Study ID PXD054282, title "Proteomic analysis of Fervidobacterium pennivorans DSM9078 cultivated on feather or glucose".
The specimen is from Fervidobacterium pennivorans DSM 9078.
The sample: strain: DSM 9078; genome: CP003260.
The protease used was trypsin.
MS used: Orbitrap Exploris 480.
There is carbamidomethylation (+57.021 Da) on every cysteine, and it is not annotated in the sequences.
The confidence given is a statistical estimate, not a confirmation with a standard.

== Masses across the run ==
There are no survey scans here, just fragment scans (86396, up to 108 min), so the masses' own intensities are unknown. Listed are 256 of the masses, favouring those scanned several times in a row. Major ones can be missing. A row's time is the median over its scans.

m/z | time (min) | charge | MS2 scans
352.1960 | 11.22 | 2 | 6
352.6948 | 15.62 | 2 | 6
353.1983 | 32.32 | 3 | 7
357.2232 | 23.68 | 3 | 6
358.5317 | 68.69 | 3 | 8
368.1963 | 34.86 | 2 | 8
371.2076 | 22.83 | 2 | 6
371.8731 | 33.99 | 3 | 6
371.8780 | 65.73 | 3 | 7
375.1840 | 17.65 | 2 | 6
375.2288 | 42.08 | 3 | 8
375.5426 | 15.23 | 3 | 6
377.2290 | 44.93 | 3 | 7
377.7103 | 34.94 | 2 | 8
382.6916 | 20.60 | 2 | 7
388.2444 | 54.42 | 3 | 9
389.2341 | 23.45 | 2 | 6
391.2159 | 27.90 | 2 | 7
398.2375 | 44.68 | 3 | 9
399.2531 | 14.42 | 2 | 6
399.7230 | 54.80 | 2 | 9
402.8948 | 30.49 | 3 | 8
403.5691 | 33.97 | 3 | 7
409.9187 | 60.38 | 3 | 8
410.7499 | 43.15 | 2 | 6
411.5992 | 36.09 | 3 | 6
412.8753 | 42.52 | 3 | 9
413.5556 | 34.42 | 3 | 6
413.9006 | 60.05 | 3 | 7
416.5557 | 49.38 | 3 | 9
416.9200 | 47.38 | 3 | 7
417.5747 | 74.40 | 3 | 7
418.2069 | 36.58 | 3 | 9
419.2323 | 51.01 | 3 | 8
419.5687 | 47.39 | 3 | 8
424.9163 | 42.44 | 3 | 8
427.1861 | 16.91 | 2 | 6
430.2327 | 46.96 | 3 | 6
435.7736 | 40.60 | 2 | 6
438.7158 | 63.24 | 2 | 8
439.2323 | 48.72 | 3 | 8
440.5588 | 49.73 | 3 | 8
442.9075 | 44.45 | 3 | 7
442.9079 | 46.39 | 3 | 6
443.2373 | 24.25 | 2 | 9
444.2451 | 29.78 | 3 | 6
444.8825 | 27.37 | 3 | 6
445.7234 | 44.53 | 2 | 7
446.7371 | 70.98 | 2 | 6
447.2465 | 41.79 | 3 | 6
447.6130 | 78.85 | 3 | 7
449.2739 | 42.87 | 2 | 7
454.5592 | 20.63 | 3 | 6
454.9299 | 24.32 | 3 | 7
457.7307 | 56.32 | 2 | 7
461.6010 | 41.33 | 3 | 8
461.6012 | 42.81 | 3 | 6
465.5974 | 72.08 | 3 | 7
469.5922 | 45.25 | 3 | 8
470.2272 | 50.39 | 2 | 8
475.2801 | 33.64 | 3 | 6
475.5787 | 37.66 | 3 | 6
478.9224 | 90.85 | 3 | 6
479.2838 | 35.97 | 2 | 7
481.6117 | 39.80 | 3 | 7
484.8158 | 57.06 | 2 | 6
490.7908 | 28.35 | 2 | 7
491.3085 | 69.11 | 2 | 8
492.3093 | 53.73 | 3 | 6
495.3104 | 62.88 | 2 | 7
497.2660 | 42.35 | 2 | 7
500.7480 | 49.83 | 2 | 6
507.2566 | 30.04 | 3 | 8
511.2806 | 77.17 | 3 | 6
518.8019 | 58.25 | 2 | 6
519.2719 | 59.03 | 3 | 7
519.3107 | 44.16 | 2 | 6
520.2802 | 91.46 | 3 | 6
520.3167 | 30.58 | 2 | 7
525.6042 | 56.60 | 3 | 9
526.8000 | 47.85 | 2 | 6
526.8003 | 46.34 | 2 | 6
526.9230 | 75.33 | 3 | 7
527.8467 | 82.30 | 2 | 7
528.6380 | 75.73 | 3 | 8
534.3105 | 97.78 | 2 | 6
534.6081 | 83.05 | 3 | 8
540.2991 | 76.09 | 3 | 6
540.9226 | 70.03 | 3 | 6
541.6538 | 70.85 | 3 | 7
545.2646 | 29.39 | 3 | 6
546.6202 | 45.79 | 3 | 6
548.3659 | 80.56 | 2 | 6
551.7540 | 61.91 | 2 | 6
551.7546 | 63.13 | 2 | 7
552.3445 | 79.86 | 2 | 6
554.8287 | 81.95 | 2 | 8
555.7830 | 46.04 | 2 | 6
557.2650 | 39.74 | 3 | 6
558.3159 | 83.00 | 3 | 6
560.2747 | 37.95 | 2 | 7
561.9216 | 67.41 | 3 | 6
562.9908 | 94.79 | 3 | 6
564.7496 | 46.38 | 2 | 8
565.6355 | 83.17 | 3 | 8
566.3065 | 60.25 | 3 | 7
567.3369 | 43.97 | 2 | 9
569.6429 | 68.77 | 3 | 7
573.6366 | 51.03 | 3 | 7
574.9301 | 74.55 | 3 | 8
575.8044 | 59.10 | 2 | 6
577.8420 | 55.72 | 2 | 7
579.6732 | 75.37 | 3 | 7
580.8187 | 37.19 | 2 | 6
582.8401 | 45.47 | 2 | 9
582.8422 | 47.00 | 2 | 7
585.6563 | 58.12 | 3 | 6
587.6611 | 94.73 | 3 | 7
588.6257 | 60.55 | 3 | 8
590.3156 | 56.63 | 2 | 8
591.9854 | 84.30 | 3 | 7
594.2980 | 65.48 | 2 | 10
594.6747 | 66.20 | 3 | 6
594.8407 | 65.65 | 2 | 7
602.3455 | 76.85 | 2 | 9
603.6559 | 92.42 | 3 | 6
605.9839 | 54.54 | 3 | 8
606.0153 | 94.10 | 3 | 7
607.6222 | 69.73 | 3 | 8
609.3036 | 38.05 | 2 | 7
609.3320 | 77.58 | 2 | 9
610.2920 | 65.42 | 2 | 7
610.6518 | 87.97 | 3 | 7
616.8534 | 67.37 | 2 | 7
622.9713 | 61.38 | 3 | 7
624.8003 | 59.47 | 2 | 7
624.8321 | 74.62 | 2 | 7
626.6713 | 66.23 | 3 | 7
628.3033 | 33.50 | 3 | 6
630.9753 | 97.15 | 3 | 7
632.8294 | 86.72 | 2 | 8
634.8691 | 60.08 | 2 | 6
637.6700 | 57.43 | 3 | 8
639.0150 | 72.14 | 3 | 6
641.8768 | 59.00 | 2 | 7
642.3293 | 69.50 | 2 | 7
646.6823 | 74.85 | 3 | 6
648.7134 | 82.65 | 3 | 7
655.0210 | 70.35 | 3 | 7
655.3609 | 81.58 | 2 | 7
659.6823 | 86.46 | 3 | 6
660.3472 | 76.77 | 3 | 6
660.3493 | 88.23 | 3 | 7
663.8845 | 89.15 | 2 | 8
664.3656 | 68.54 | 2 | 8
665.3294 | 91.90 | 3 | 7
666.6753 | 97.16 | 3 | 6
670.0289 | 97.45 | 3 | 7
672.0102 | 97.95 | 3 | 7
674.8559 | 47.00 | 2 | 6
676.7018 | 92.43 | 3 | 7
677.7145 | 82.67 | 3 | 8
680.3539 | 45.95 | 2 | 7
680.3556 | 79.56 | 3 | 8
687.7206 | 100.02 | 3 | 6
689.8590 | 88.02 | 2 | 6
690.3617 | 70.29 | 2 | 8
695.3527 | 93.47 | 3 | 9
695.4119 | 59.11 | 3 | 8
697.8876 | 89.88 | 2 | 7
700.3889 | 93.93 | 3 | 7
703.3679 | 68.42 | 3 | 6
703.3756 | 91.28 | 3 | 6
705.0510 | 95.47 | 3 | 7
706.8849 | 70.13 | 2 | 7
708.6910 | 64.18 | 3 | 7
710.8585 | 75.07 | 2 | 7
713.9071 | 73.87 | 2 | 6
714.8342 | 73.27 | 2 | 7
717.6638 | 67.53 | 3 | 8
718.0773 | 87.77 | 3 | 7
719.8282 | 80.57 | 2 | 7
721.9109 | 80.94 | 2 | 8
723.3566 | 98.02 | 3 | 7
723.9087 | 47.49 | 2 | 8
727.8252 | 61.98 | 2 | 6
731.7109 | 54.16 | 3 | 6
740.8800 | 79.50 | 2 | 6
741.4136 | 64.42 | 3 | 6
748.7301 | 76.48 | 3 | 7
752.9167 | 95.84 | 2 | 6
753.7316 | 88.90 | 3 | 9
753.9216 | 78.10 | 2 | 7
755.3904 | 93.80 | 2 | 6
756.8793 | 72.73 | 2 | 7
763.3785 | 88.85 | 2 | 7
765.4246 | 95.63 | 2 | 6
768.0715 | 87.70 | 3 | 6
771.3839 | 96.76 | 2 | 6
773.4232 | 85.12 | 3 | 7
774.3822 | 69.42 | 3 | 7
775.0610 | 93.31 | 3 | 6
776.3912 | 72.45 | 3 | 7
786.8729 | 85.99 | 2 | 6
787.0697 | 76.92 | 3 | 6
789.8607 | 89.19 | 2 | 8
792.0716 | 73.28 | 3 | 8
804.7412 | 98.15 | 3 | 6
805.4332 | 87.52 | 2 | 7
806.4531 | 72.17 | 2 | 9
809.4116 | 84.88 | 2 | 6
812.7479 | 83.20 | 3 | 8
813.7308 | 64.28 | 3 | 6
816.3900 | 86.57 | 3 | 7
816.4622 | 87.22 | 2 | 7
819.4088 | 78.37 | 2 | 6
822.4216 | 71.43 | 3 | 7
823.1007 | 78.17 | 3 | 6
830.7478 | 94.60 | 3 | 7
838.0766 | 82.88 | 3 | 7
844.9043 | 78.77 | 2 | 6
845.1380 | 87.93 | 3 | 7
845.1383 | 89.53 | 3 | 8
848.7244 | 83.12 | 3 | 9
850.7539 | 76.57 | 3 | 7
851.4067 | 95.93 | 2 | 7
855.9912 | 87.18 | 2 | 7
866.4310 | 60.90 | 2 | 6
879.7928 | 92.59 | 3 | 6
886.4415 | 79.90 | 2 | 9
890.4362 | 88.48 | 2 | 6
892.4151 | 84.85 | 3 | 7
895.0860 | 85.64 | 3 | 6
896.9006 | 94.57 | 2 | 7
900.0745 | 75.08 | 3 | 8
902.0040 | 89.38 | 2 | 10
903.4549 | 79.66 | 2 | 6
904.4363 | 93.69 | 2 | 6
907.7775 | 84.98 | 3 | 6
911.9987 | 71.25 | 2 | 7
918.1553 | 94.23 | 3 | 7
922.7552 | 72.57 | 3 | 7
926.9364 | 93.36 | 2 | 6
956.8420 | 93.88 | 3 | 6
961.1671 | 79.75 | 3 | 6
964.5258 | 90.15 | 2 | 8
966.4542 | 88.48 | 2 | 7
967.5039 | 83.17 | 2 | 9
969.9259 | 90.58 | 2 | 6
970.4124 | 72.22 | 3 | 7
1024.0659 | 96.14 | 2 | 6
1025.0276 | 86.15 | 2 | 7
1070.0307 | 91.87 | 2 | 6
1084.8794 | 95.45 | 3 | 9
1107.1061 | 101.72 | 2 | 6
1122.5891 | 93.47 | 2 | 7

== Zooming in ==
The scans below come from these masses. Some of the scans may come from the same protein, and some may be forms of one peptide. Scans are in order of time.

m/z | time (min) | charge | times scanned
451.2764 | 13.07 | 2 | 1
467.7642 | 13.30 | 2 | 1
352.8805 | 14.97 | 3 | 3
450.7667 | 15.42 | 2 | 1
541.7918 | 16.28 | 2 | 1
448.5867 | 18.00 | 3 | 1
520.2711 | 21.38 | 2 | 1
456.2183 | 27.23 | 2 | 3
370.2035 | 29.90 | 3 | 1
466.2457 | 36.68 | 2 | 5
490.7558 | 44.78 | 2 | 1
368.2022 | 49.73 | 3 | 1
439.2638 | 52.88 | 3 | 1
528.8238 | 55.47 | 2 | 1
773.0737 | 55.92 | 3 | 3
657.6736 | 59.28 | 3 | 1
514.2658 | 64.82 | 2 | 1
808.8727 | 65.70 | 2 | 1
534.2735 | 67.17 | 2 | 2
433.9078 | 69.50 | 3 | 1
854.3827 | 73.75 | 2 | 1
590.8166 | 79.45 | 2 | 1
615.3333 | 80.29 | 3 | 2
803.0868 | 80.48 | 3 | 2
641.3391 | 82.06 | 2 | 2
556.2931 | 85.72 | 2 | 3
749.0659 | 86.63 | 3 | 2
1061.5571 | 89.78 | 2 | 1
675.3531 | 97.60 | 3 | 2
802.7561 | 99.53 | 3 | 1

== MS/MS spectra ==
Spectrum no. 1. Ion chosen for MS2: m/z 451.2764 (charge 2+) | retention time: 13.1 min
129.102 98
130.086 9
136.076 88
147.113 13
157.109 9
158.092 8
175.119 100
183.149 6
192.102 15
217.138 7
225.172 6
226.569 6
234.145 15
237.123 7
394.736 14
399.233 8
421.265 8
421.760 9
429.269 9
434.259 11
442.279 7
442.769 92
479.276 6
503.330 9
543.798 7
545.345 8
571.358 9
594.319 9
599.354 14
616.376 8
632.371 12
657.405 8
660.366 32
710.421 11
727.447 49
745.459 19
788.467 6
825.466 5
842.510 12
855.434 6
Labelled peaks: 157.11 y1-H2O | 158.09 y1-NH3 | 175.12 y1 | 394.74 y6++ | 442.28 precursor-H2O++ | 442.77 precursor-NH3++ | 545.35 y4 | 660.37 y5 | 710.42 b6-NH3 | 727.45 b6 | 788.47 y6
Top candidate: IKDIKER (confidence 0.95)
Protein: GTPase, probable translation factor (Ferpe_1263, H9UCV0)

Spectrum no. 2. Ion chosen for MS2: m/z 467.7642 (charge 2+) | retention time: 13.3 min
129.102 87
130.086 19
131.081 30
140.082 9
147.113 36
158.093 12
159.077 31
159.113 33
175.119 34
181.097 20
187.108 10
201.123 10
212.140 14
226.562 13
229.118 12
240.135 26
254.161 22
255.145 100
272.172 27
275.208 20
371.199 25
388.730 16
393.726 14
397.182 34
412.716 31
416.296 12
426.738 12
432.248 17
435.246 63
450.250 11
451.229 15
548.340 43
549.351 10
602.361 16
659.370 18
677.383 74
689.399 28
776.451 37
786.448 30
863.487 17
Labelled peaks: 129.10 y1-H2O | 130.09 y1-NH3 | 131.08 a2 | 147.11 y1 | 159.08 b2 | 240.14 b3-H2O | 275.21 y2 | 388.73 y7++ | 432.25 y8++ | 548.34 y5 | 659.37 y6-H2O | 677.38 y6 | 776.45 y7 | 863.49 y8
Top candidate: ASVESSVKK (confidence 0.99)
Protein: Nucleoside-diphosphate-sugar epimerase (Ferpe_0384, H9UAI1)

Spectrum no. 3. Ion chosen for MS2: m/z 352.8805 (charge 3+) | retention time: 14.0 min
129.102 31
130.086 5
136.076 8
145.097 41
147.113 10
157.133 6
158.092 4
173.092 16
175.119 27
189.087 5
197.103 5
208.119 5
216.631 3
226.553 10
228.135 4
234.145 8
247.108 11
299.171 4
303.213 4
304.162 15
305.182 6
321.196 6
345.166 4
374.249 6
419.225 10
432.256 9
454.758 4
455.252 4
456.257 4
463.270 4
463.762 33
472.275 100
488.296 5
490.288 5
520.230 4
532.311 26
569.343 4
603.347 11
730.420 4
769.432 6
Labelled peaks: 158.09 y1-NH3 | 175.12 y1 | 303.21 y2 | 374.25 y3 | 456.26 int(GRLE) | 463.27 y8-H2O++ | 463.76 y8-NH3++ | 472.28 y8++ | 488.30 y4 | 569.34 b5 | 730.42 y6
Top candidate: IGRLENAKR (confidence 0.99)
Protein: GTPase, probable translation factor (Ferpe_1263, H9UCV0)
Probably mixed in: TALNASK (2+), giving 147.11 y1 | 173.09 b2 | 234.15 y2 | 305.18 y3 | 419.23 y4 | 532.31 y5 | 603.35 y6

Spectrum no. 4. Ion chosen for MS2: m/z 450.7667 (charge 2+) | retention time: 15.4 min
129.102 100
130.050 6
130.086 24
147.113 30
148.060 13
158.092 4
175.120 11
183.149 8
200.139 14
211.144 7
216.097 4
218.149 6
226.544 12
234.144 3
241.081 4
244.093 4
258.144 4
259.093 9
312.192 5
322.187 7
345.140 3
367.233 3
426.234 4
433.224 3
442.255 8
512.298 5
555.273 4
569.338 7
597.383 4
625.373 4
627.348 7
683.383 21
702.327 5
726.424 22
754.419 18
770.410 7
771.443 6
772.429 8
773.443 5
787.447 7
Relative to scan 3, this peptide measures about 156.10 Da lighter. Recurring here: that scan's b5. Shifted by that mass: scan 3's y2 to 147.11 (y1 here), y3 to 218.15 (y2 here).
Labelled peaks: 129.10 y1-H2O | 130.09 y1-NH3 | 147.11 y1 | 200.14 y2-H2O | 218.15 y2 | 442.26 precursor-NH3++ | 569.34 b5 | 683.38 b6 | 726.42 a7 | 754.42 b7 | 770.41 y7-NH3 | 787.45 y7
Top candidate: IGRLENAK (confidence 0.99)
Protein: GTPase, probable translation factor (Ferpe_1263, H9UCV0)

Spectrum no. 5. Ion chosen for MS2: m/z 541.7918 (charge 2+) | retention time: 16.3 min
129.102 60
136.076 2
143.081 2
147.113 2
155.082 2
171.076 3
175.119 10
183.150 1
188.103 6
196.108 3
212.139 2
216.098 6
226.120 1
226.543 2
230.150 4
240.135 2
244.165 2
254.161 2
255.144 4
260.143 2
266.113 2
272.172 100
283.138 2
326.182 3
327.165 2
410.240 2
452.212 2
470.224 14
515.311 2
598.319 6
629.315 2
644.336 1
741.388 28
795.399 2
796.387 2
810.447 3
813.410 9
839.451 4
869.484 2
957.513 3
Labelled peaks: 136.08 imm. Y | 175.12 y1 | 226.12 b2-H2O | 629.32 y5 | 839.45 y7
Top candidate: KDPIYGPHR (confidence 0.80) / KDPIYGHPR (confidence 0.10)
Protein: Nucleoside-diphosphate-sugar epimerase (Ferpe_0384, H9UAI1), if the peptide is right

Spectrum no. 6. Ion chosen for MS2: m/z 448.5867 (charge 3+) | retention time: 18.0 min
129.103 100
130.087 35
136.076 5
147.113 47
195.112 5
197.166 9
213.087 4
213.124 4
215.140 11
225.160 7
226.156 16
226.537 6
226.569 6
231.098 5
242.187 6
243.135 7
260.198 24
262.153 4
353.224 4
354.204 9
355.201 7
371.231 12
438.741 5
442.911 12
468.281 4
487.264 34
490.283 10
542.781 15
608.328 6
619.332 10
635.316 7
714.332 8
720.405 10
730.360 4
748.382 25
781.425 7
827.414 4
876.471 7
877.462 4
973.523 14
Labelled peaks: 129.10 y1-H2O | 130.09 y1-NH3 | 147.11 y1 | 213.09 int(ET-H2O) | 215.14 int(LE-CO) | 225.16 b2-NH3 | 226.16 int(PK) | 231.10 int(ET) | 242.19 b2 | 243.14 int(LE) | 260.20 y2 | 353.22 b3-H2O | 354.20 b3-NH3 | 355.20 int(EPK) | 371.23 b3 | 438.74 y7++ | 442.91 precursor-NH3+++ | 468.28 b4 | 487.26 y8++ | 490.28 y4 | 542.78 b9++ | 608.33 y10++ | 619.33 y5 | 714.33 int(PKEETE) | 730.36 y6-H2O | 748.38 y6 | 876.47 y7 | 973.52 y8
Top candidate: KLEPKEETELK (confidence 0.99)
Protein: GTPase, probable translation factor (Ferpe_1263, H9UCV0)

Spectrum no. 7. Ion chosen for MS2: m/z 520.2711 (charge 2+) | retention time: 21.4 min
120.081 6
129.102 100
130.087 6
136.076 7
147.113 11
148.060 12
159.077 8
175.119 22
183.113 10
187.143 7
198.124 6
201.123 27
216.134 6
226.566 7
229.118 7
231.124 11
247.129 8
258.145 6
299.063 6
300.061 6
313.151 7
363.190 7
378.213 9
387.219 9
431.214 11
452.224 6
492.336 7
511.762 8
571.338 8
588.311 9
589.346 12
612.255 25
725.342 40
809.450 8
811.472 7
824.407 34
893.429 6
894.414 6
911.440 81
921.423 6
Labelled peaks: 136.08 imm. Y | 175.12 y1 | 198.12 b2-H2O | 216.13 b2 | 452.22 y3 | 511.76 precursor-NH3++ | 588.31 b5 | 612.26 y4 | 725.34 y5 | 824.41 y6 | 893.43 y7-H2O | 894.41 y7-NH3 | 911.44 y7
Top candidate: KSVLCYNR (confidence 0.99)
Protein: Nucleoside-diphosphate-sugar epimerase (Ferpe_0384, H9UAI1)

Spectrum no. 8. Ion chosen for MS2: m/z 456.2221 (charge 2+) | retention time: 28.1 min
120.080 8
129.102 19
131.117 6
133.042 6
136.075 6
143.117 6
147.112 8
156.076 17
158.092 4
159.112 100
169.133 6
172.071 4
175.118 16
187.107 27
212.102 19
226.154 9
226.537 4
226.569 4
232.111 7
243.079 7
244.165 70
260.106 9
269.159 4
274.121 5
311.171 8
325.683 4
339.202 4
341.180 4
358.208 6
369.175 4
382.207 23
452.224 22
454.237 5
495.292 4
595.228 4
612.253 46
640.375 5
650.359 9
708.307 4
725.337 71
Relative to scan 7, the neutral mass is about 128.10 Da lighter. The peaks in common include that scan's y1, y3, y4 and y5.
Labelled peaks: 133.04 imm. C(cam) | 136.08 imm. Y | 158.09 y1-NH3 | 159.11 a2 | 175.12 y1 | 187.11 b2 | 274.12 int(LC) | 452.22 y3 | 595.23 y4-NH3 | 612.25 y4 | 708.31 y5-NH3 | 725.34 y5
Top candidate: SVLCYNR (confidence 0.98)
Protein: Nucleoside-diphosphate-sugar epimerase (Ferpe_0384, H9UAI1)

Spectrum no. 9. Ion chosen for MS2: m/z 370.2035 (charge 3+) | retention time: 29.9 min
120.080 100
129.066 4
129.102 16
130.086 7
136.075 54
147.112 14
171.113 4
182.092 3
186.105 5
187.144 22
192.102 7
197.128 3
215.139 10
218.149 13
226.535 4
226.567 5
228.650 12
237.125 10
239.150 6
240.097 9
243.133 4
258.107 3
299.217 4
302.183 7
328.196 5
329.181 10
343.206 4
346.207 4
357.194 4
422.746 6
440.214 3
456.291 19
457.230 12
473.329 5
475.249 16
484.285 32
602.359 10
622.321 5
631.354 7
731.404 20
Labelled peaks: 129.10 y1-H2O | 130.09 y1-NH3 | 136.08 imm. Y | 147.11 y1 | 228.65 y4-NH3++ | 237.13 a2 | 357.19 y6-H2O++ | 422.75 y7++ | 456.29 y4-NH3 | 602.36 y5 | 731.40 y6
Top candidate: YTLEEGLRK (confidence 0.98)
Protein: Nucleoside-diphosphate-sugar epimerase (Ferpe_0384, H9UAI1)
Probably mixed in: VRDLFEQAK (3+), giving 218.15 y2 | 346.21 y3 | 475.25 y4 | 484.29 b4 | 622.32 y5 | 631.35 b5

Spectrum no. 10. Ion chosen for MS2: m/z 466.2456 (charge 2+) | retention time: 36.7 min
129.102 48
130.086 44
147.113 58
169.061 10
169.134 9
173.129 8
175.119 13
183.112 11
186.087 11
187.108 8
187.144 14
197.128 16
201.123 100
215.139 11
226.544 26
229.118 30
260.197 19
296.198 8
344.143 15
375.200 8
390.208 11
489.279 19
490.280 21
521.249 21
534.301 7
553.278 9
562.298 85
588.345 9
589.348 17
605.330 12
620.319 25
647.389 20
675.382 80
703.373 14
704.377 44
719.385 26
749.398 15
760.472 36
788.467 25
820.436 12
Labelled peaks: 175.12 y1 | 201.12 a2 | 229.12 b2 | 344.14 b3 | 390.21 y3 | 489.28 y4 | 588.35 y5 | 703.37 y6
Top candidate: DLDVVTNR (confidence 0.99)
Protein: GTPase, probable translation factor (Ferpe_1263, H9UCV0)

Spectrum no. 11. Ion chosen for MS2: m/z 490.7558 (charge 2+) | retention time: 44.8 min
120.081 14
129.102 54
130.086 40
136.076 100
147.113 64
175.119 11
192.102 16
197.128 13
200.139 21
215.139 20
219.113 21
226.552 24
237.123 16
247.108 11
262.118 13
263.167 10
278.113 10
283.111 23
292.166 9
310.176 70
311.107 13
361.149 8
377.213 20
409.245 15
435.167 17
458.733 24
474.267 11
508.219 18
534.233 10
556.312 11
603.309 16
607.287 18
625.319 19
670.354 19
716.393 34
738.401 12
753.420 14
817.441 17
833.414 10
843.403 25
Labelled peaks: 136.08 imm. Y | 175.12 y1 | 237.12 a2 | 247.11 b2-H2O | 474.27 y4 | 603.31 y5 | 716.39 y6 | 817.44 y7
Top candidate: YTLEEGLR (confidence 0.99)
Protein: Nucleoside-diphosphate-sugar epimerase (Ferpe_0384, H9UAI1)
Probably mixed in: M[Oxidation]YNFVYK (2+), giving 147.11 y1 | 310.18 y2 | 311.11 b2 | 409.25 y3 | 556.31 y4 | 670.35 y5 | 833.41 y6

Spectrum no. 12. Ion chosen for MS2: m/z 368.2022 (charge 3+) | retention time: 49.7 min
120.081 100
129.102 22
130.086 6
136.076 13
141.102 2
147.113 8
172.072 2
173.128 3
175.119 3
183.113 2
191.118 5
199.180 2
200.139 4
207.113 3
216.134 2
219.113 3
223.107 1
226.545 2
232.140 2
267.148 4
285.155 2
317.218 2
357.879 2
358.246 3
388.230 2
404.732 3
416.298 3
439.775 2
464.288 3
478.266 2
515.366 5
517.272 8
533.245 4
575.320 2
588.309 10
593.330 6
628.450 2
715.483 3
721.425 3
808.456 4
Labelled peaks: 120.08 imm. F | 129.10 y1-H2O | 130.09 y1-NH3 | 147.11 y1 | 216.13 int(SK) | 267.15 a2 | 317.22 y3 | 404.73 y7++ | 464.29 y4 | 478.27 y8++ | 575.32 y5-H2O | 593.33 y5 | 721.43 y6 | 808.46 y7
Top candidate: FFSKEFGLK (confidence 0.99)
Protein: Nucleoside-diphosphate-sugar epimerase (Ferpe_0384, H9UAI1)

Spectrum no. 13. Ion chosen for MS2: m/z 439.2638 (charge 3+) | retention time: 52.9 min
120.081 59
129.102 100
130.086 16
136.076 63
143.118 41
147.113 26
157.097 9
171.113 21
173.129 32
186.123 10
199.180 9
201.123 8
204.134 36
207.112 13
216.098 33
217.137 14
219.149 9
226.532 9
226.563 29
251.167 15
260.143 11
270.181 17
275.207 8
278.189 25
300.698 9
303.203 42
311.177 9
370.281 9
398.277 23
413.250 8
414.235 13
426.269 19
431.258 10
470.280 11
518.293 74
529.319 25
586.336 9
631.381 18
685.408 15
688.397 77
Labelled peaks: 129.10 y1-H2O | 130.09 y1-NH3 | 147.11 y1 | 186.12 y2-H2O | 204.13 y2 | 260.14 b2 | 270.18 int(VGI) | 303.20 y3 | 398.28 int(KVGI) | 413.25 y4-H2O | 414.24 y4-NH3 | 431.26 y4 | 470.28 y10-H2O++ | 518.29 y5 | 529.32 b5 | 631.38 y6 | 685.41 b7 | 688.40 y7
Top candidate: MKVGIVGLSQVGK (confidence 0.99)
Protein: GTPase, probable translation factor (Ferpe_1263, H9UCV0)

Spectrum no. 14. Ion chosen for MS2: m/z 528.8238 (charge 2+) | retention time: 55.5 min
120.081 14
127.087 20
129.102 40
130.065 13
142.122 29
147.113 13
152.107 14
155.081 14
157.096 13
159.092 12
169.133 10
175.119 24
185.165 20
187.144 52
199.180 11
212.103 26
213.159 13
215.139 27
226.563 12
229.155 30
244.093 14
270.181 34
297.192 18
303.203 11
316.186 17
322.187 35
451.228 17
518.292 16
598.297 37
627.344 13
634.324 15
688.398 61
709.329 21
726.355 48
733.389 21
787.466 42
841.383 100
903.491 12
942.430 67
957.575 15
Compared with scan 13, the neutral mass is about 259.14 Da lighter. The peaks in common include scan 13's y1, y3, y5 and y7. Shifted by that mass: scan 13's b5 to 270.18 (b3 here).
Labelled peaks: 129.10 a2 | 147.11 y1 | 157.10 b2 | 270.18 b3 | 303.20 y3 | 518.29 y5 | 688.40 y7 | 787.47 y8 | 957.58 y10
Top candidate: VGIVGLSQVGK (confidence 0.99)
Protein: GTPase, probable translation factor (Ferpe_1263, H9UCV0)
Probably mixed in: LTDQFEFR (2+), giving 175.12 y1 | 215.14 b2 | 322.19 y2 | 451.23 y3 | 598.30 y4 | 726.36 y5 | 841.38 y6 | 942.43 y7

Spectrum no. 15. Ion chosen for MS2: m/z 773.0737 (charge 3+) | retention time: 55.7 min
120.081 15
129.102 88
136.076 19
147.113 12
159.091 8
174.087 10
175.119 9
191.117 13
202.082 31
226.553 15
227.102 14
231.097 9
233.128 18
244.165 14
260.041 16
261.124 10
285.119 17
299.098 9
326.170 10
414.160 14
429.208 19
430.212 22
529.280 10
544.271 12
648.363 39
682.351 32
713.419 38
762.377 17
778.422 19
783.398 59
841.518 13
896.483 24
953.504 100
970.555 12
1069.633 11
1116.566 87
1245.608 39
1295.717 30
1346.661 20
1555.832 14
Labelled peaks: 120.08 imm. F | 129.10 y1-H2O | 136.08 imm. Y | 147.11 y1 | 191.12 a2 | 326.17 int(PEV) | 648.36 y11++ | 713.42 y6 | 762.38 b7 | 778.42 y13++ | 841.52 y7 | 970.56 y8 | 1069.63 y9 | 1295.72 y11 | 1555.83 y13
Top candidate: AFKNDSVPYPEVEKPIDQLK (confidence 0.90)
Protein: GTPase, probable translation factor (Ferpe_1263, H9UCV0)

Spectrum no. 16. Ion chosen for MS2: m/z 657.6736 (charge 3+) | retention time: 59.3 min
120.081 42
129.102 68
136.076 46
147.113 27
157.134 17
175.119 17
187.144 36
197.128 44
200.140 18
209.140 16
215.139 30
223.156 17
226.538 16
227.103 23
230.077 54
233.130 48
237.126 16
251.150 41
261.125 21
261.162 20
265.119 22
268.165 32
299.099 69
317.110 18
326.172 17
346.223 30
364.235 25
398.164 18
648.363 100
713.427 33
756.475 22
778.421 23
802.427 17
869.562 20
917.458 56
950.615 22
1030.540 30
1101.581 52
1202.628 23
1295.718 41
Against scan 15, this peptide measures about 346.20 Da lighter. The peaks in common include that scan's y1, y11, y11++ and y13++.
Labelled peaks: 129.10 y1-H2O | 136.08 imm. Y | 147.11 y1 | 230.08 b2 | 299.10 b3-H2O | 317.11 b3 | 326.17 int(PEV) | 398.16 b4-H2O | 648.36 y11++ | 778.42 y13++ | 1295.72 y11
Top candidate: NDSVPYPEVEKPIDQLK (confidence 0.90)
Protein: GTPase, probable translation factor (Ferpe_1263, H9UCV0)

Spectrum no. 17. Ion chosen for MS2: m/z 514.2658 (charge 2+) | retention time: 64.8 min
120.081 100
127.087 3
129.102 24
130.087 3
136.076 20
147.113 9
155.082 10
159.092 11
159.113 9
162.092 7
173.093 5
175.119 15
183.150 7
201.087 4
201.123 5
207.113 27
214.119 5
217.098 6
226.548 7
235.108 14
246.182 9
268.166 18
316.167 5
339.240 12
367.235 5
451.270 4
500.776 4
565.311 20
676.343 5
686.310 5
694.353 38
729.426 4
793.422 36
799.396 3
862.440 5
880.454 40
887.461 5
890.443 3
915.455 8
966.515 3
Labelled peaks: 120.08 imm. F | 136.08 imm. Y | 175.12 y1 | 207.11 a2 | 217.10 b2-H2O | 235.11 b2 | 316.17 b3-H2O | 451.27 y3 | 565.31 y4 | 676.34 y5-H2O | 694.35 y5 | 793.42 y6 | 862.44 y7-H2O | 880.45 y7
Top candidate: FSVENYLR (confidence 0.99)
Protein: Nucleoside-diphosphate-sugar epimerase (Ferpe_0384, H9UAI1)

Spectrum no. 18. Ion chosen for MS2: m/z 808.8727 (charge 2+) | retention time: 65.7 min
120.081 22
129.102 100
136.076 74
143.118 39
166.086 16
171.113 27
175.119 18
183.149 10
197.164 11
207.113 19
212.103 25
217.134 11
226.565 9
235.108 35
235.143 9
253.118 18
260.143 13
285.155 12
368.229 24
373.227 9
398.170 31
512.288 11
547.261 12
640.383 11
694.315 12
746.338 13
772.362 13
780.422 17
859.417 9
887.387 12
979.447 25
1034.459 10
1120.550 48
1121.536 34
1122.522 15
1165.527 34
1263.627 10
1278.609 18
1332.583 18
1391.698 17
Labelled peaks: none made
Top candidate: unknown

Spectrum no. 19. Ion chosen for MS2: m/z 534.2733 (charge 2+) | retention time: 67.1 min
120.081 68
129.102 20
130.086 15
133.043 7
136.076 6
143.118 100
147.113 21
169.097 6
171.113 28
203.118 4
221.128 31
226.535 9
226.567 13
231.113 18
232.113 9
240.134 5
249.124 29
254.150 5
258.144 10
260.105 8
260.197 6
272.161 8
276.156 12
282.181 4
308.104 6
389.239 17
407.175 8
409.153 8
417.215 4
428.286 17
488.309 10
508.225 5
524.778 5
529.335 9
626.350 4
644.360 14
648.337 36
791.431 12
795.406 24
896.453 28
Labelled peaks: 120.08 imm. F | 129.10 y1-H2O | 130.09 y1-NH3 | 147.11 y1 | 249.12 a2 | 260.20 y2 | 282.18 int(PAL) | 428.29 y4 | 529.34 y5 | 626.35 y6-H2O | 644.36 y6 | 791.43 y7
Top candidate: EFFDTPALK (confidence 0.99)
Protein: GTPase, probable translation factor (Ferpe_1263, H9UCV0)

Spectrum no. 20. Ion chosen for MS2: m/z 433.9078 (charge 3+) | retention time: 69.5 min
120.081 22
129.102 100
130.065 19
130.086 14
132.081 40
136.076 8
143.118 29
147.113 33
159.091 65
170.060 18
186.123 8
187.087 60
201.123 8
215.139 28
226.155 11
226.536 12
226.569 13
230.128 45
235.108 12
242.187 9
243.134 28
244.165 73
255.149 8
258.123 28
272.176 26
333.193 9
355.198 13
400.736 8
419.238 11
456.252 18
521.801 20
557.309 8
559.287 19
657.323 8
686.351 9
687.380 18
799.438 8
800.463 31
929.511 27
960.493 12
Labelled peaks: 129.10 y1-H2O | 130.09 y1-NH3 | 147.11 y1 | 159.09 imm. W | 215.14 int(IE-CO) | 226.16 y2-H2O | 230.13 a2 | 242.19 int(LK) | 243.13 int(IE) | 244.17 y2 | 258.12 b2 | 355.20 y3-H2O | 400.74 y6++ | 456.25 y7-H2O++ | 521.80 y8++ | 557.31 int(ELKW) | 559.29 y4 | 687.38 y5 | 800.46 y6 | 929.51 y7
Top candidate: AWIELKWEPK (confidence 0.99)
Protein: Nucleoside-diphosphate-sugar epimerase (Ferpe_0384, H9UAI1)

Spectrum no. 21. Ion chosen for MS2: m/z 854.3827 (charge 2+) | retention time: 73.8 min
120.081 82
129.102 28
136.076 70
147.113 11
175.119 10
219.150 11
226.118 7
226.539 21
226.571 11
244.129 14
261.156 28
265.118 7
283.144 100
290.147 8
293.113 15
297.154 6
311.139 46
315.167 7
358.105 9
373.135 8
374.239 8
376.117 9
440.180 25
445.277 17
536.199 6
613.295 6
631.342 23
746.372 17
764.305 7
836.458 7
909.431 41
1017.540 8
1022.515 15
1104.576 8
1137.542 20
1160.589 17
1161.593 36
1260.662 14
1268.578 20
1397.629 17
Labelled peaks: 120.08 imm. F | 129.10 y1-H2O | 136.08 imm. Y | 147.11 y1 | 244.13 y2-NH3 | 261.16 y2 | 265.12 int(YE-CO) | 283.14 a2 | 293.11 int(YE) | 311.14 b2 | 358.11 int(EMD-H2O) | 373.14 int(DGEA) | 374.24 y3 | 376.12 int(EMD) | 440.18 b3 | 445.28 y4 | 631.34 y6 | 746.37 y7 | 909.43 y8 | 1022.52 y9 | 1137.54 y10 | 1268.58 y11 | 1397.63 y12
Top candidate: FYEMDIYDGEAINK (confidence 0.99)
Protein: Nucleoside-diphosphate-sugar epimerase (Ferpe_0384, H9UAI1)

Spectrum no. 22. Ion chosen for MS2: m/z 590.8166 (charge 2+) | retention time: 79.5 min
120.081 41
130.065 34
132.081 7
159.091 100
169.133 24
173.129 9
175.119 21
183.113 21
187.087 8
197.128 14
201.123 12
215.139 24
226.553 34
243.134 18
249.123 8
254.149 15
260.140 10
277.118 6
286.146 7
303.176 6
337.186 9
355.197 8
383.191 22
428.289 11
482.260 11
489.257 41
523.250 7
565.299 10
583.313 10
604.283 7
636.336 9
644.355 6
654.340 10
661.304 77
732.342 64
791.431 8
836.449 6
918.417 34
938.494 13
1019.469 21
Compared with scan 19, the neutral mass is about 113.09 Da heavier. Recurring here: that scan's y4, y6 and y7.
Labelled peaks: 120.08 imm. F | 215.14 a2 | 243.13 b2 | 428.29 y4 | 644.36 y6 | 791.43 y7 | 938.49 y8
Top candidate: LEFFDTPALK (confidence 0.75)
Protein: GTPase, probable translation factor (Ferpe_1263, H9UCV0), if the peptide is right

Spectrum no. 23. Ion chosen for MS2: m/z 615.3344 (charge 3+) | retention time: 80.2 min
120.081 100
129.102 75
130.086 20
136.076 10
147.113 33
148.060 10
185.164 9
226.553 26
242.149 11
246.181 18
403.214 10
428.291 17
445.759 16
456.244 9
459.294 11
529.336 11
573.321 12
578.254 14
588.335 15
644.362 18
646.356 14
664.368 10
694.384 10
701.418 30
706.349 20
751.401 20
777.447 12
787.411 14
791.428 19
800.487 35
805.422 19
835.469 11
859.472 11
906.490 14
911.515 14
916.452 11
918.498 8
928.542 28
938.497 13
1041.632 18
Compared with scan 19, the neutral mass is about 776.45 Da heavier. Shared peaks include scan 19's y1, y4, y5, y6 and y7.
Labelled peaks: 120.08 imm. F | 129.10 y1-H2O | 130.09 y1-NH3 | 136.08 imm. Y | 147.11 y1 | 428.29 y4 | 529.34 y5 | 644.36 y6 | 646.36 b6-H2O | 664.37 b6 | 777.45 b7 | 791.43 y7 | 906.49 b8 | 938.50 y8
Top candidate: KVTYATLEFFDTPALK (confidence 0.99)
Protein: GTPase, probable translation factor (Ferpe_1263, H9UCV0)
Probably mixed in: KGNYDKVIQVIENVVK (3+), giving 246.18 y2 | 459.29 y4 | 578.25 b5 | 588.34 y5 | 701.42 y6 | 706.35 b6 | 800.49 y7 | 805.42 b7 | 918.50 b8 | 928.54 y8 | 1041.63 y9

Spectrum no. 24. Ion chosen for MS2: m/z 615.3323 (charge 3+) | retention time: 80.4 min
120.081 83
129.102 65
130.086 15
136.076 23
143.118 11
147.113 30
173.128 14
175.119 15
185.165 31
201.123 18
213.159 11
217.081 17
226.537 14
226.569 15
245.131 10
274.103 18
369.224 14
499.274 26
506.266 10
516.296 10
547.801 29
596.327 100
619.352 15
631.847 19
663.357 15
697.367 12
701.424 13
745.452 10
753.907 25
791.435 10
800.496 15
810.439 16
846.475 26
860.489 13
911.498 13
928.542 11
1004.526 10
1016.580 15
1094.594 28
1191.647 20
Labelled peaks: 120.08 imm. F | 129.10 y1-H2O | 130.09 y1-NH3 | 136.08 imm. Y | 147.11 y1 | 791.44 y7
Top candidate: KVTYATLEFFDTPALK (confidence 0.60)
Protein: GTPase, probable translation factor (Ferpe_1263, H9UCV0), if the peptide is right

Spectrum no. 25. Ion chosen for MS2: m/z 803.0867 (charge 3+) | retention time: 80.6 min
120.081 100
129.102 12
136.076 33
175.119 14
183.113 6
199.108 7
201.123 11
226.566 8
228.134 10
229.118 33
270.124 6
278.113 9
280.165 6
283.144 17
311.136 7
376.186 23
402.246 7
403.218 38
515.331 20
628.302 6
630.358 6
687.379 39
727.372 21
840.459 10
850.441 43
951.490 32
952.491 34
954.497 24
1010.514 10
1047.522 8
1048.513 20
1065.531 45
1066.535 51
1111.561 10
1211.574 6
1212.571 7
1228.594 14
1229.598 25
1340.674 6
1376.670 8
Labelled peaks: 120.08 imm. F | 129.10 y1-H2O | 628.30 b6 | 727.37 b7 | 840.46 b8 | 954.50 b9 | 1010.51 y9 | 1111.56 y10 | 1340.67 y13
Top candidate: ERGDGLVINIGTATGTTTNELFK (confidence 0.90)
Protein: Nucleoside-diphosphate-sugar epimerase (Ferpe_0384, H9UAI1)

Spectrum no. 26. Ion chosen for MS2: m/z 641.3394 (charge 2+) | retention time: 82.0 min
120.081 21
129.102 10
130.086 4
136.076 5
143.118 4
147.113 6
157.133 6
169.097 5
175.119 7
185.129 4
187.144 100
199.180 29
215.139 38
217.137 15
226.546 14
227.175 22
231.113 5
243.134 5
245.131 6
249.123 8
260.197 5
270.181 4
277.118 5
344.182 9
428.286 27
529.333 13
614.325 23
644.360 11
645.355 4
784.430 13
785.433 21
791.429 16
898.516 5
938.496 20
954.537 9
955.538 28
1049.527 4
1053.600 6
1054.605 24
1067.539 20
Compared with scan 19, the neutral mass is about 214.13 Da heavier. Shared peaks include that scan's y1, y2, y4, y5, y6 and y7.
Labelled peaks: 120.08 imm. F | 129.10 y1-H2O | 130.09 y1-NH3 | 147.11 y1 | 157.13 int(AL-CO) | 169.10 int(PA) | 185.13 int(AL) | 187.14 a2 | 215.14 b2 | 243.13 int(LE) | 249.12 int(EF-CO) | 260.20 y2 | 277.12 int(EF) | 344.18 b3 | 428.29 y4 | 529.33 y5 | 644.36 y6 | 791.43 y7 | 938.50 y8 | 1049.53 y9-H2O | 1067.54 y9
Top candidate: TLEFFDTPALK (confidence 0.99)
Protein: GTPase, probable translation factor (Ferpe_1263, H9UCV0)

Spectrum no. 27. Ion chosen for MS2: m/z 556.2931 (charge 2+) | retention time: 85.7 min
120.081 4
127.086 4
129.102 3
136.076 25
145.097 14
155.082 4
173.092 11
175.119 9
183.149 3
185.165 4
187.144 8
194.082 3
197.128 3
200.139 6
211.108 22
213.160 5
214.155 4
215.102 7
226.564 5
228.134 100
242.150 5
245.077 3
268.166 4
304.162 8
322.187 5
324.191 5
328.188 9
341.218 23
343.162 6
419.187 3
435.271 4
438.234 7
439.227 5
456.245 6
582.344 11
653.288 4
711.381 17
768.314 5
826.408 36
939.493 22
Labelled peaks: 120.08 imm. F | 145.10 a2 | 155.08 b2-H2O | 173.09 b2 | 175.12 y1 | 268.17 b3-H2O | 322.19 y2 | 435.27 y3 | 582.34 y4 | 711.38 y5 | 826.41 y6 | 939.49 y7
Top candidate: ATLDEFLFR (confidence 0.99)
Protein: GTPase, probable translation factor (Ferpe_1263, H9UCV0)

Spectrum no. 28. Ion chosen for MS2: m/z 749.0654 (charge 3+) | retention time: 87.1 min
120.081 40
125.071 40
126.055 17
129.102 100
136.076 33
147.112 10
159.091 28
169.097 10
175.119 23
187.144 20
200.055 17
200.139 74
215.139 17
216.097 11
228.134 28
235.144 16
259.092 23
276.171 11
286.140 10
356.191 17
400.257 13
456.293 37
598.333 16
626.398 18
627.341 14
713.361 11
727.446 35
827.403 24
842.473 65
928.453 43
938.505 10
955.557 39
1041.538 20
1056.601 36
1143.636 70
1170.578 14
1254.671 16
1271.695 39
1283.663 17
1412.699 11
Labelled peaks: none made
Top candidate: none found

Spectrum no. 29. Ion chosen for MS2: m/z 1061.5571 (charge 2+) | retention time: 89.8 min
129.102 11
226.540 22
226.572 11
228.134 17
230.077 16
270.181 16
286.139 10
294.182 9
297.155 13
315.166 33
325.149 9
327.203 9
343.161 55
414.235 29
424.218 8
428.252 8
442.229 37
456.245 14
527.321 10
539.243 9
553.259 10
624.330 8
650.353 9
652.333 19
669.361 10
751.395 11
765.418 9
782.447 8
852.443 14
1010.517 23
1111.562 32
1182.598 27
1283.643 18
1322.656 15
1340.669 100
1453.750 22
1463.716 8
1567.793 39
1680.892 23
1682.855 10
Compared with scan 25, this peptide measures about 285.14 Da lighter. The peaks in common include that scan's y9, y10 and y13. Moved by the same mass: scan 25's b6 to 343.16 (b4 here), b7 to 442.23 (b5 here), b9 to 669.36 (b7 here).
Labelled peaks: 129.10 y1-H2O | 228.13 int(IN) | 230.08 b3 | 270.18 int(GLV) | 286.14 int(DGL) | 294.18 y2 | 315.17 a4 | 325.15 b4-H2O | 327.20 int(VIN) | 343.16 b4 | 414.24 a5 | 424.22 b5-H2O | 442.23 b5 | 650.35 y5 | 652.33 b7-NH3 | 669.36 b7 | 751.40 y6 | 765.42 b8-NH3 | 782.45 b8 | 852.44 y7 | 1010.52 y9 | 1111.56 y10 | 1182.60 y11 | 1283.64 y12 | 1322.66 y13-H2O | 1340.67 y13 | 1453.75 y14 | 1567.79 y15 | 1680.89 y16
Top candidate: GDGLVINIGTATGTTTNELFK (confidence 0.99)
Protein: Nucleoside-diphosphate-sugar epimerase (Ferpe_0384, H9UAI1)

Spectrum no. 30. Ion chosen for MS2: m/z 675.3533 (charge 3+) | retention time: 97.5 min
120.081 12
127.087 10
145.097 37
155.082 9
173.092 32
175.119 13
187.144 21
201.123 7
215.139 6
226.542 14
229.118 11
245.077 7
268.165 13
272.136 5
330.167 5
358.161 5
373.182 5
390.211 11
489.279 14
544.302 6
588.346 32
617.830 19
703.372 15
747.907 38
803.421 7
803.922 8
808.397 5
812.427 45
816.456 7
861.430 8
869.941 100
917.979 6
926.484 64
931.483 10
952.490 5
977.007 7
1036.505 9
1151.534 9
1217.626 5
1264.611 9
Against scan 10, the neutral mass is about 1092.56 Da heavier. Recurring here: that scan's y1, y3, y4, y5 and y6.
Labelled peaks: 120.08 imm. F | 145.10 a2 | 155.08 b2-H2O | 173.09 b2 | 175.12 y1 | 187.14 int(TL-CO) | 201.12 int(VT) | 215.14 int(TL) | 229.12 int(LD) | 245.08 int(DE) | 268.17 b3-H2O | 272.14 y2-NH3 | 330.17 int(TLD) | 358.16 int(LDE) | 373.18 y3-NH3 | 390.21 y3 | 489.28 y4 | 588.35 y5 | 617.83 y10++ | 703.37 y6 | 747.91 y12++ | 803.42 y13-H2O++ | 803.92 y13-NH3++ | 812.43 y13++ | 816.46 y7 | 861.43 y14-NH3++ | 869.94 y14++ | 917.98 y15-NH3++ | 926.48 y15++ | 931.48 y8 | 977.01 y16++ | 1217.63 y10-NH3
Top candidate: ATLDEFLFRDLDVVTNR (confidence 0.99)
Protein: GTPase, probable translation factor (Ferpe_1263, H9UCV0)

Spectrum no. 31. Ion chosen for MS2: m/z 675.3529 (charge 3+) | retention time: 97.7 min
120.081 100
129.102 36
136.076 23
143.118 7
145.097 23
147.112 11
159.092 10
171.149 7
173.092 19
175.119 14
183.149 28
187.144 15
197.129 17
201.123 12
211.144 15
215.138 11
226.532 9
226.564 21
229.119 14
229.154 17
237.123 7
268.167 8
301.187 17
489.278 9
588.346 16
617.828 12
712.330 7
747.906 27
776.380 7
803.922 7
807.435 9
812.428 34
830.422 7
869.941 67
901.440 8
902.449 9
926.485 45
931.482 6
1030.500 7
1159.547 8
Same precursor as scan 30 and at about the same time. The peaks in common include scan 30's y4, y5, y8, y10++, y12++, y13++, y14++ and y15++.
Labelled peaks: 120.08 imm. F | 145.10 a2 | 173.09 b2 | 175.12 y1 | 187.14 int(TL-CO) | 197.13 int(TL-H2O) | 201.12 int(VT) | 215.14 int(TL) | 229.12 int(LD) | 268.17 b3-H2O | 489.28 y4 | 588.35 y5 | 617.83 y10++ | 747.91 y12++ | 803.92 y13-NH3++ | 812.43 y13++ | 869.94 y14++ | 926.49 y15++ | 931.48 y8
Top candidate: ATLDEFLFRDLDVVTNR (confidence 0.99)
Protein: GTPase, probable translation factor (Ferpe_1263, H9UCV0)

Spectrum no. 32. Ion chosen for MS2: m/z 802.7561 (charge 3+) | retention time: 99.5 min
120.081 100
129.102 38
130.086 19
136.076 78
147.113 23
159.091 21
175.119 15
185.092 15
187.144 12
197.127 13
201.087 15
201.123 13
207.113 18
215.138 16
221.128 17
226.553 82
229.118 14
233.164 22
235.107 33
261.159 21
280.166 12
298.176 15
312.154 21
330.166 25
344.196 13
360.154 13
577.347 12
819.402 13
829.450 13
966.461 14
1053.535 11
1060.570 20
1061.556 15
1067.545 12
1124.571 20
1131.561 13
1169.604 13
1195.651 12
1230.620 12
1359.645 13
Labelled peaks: 120.08 imm. F | 129.10 y1-H2O | 130.09 y1-NH3 | 147.11 y1 | 185.09 b2-H2O | 298.18 b3-H2O | 1131.56 y9 | 1230.62 y10 | 1359.65 y11
Top candidate: TTIFSLLTGLEVDLFSQEHQK (confidence 0.30) / TTIFSLLTGIEVDLFSQEHQK (confidence 0.30)
Protein: GTPase, probable translation factor (Ferpe_1263, H9UCV0), if the peptide is right

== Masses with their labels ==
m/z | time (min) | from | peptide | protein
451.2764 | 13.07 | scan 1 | IKDIKER | GTPase, probable translation factor (H9UCV0)
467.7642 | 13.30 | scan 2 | ASVESSVKK | Nucleoside-diphosphate-sugar epimerase (H9UAI1)
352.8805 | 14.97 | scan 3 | IGRLENAKR | GTPase, probable translation factor (H9UCV0)
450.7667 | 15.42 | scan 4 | IGRLENAK | GTPase, probable translation factor (H9UCV0)
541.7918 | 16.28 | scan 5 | KDPIYGPHR (uncertain) | Nucleoside-diphosphate-sugar epimerase (H9UAI1), if the peptide is right
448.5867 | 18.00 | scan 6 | KLEPKEETELK | GTPase, probable translation factor (H9UCV0)
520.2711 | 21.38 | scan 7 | KSVLCYNR | Nucleoside-diphosphate-sugar epimerase (H9UAI1)
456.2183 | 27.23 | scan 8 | SVLCYNR | Nucleoside-diphosphate-sugar epimerase (H9UAI1)
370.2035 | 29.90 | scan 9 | YTLEEGLRK | Nucleoside-diphosphate-sugar epimerase (H9UAI1)
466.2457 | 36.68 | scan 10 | DLDVVTNR | GTPase, probable translation factor (H9UCV0)
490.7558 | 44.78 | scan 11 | YTLEEGLR | Nucleoside-diphosphate-sugar epimerase (H9UAI1)
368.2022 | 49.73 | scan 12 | FFSKEFGLK | Nucleoside-diphosphate-sugar epimerase (H9UAI1)
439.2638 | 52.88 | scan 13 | MKVGIVGLSQVGK | GTPase, probable translation factor (H9UCV0)
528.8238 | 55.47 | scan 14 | VGIVGLSQVGK | GTPase, probable translation factor (H9UCV0)
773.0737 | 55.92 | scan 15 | AFKNDSVPYPEVEKPIDQLK | GTPase, probable translation factor (H9UCV0)
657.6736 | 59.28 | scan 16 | NDSVPYPEVEKPIDQLK | GTPase, probable translation factor (H9UCV0)
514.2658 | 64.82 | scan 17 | FSVENYLR | Nucleoside-diphosphate-sugar epimerase (H9UAI1)
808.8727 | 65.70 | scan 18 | not assigned | -
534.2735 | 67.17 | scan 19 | EFFDTPALK | GTPase, probable translation factor (H9UCV0)
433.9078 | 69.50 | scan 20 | AWIELKWEPK | Nucleoside-diphosphate-sugar epimerase (H9UAI1)
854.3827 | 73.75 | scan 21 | FYEMDIYDGEAINK | Nucleoside-diphosphate-sugar epimerase (H9UAI1)
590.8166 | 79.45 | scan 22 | LEFFDTPALK (uncertain) | GTPase, probable translation factor (H9UCV0), if the peptide is right
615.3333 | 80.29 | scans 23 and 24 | KVTYATLEFFDTPALK | GTPase, probable translation factor (H9UCV0)
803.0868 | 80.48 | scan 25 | ERGDGLVINIGTATGTTTNELFK | Nucleoside-diphosphate-sugar epimerase (H9UAI1)
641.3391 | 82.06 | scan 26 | TLEFFDTPALK | GTPase, probable translation factor (H9UCV0)
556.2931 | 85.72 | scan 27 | ATLDEFLFR | GTPase, probable translation factor (H9UCV0)
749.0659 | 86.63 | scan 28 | not assigned | -
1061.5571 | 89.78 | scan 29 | GDGLVINIGTATGTTTNELFK | Nucleoside-diphosphate-sugar epimerase (H9UAI1)
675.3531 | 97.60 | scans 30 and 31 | ATLDEFLFRDLDVVTNR | GTPase, probable translation factor (H9UCV0)
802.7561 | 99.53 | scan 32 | TTIFSLLTGLEVDLFSQEHQK (only a guess) | GTPase, probable translation factor (H9UCV0), if the peptide is right

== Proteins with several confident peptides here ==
- Scans 1, 3, 4, 6, 10, 13, 14, 15, 16, 19, 23, 26, 27, 30 and 31: 14 peptides of GTPase, probable translation factor (Ferpe_1263, H9UCV0). These scans cover residues 1-13, 55-77 and 96-152 of its 354 residues. Scans 22, 24 and 32 may belong here too.
- Scans 2, 7, 8, 9, 11, 12, 17, 20, 21, 25 and 29: 11 peptides of Nucleoside-diphosphate-sugar epimerase (Ferpe_0384, H9UAI1). These scans cover residues 48-61, 104-112, 149-165, 228-250 and 274-300 of its 311 residues. Scan 5 may belong here too.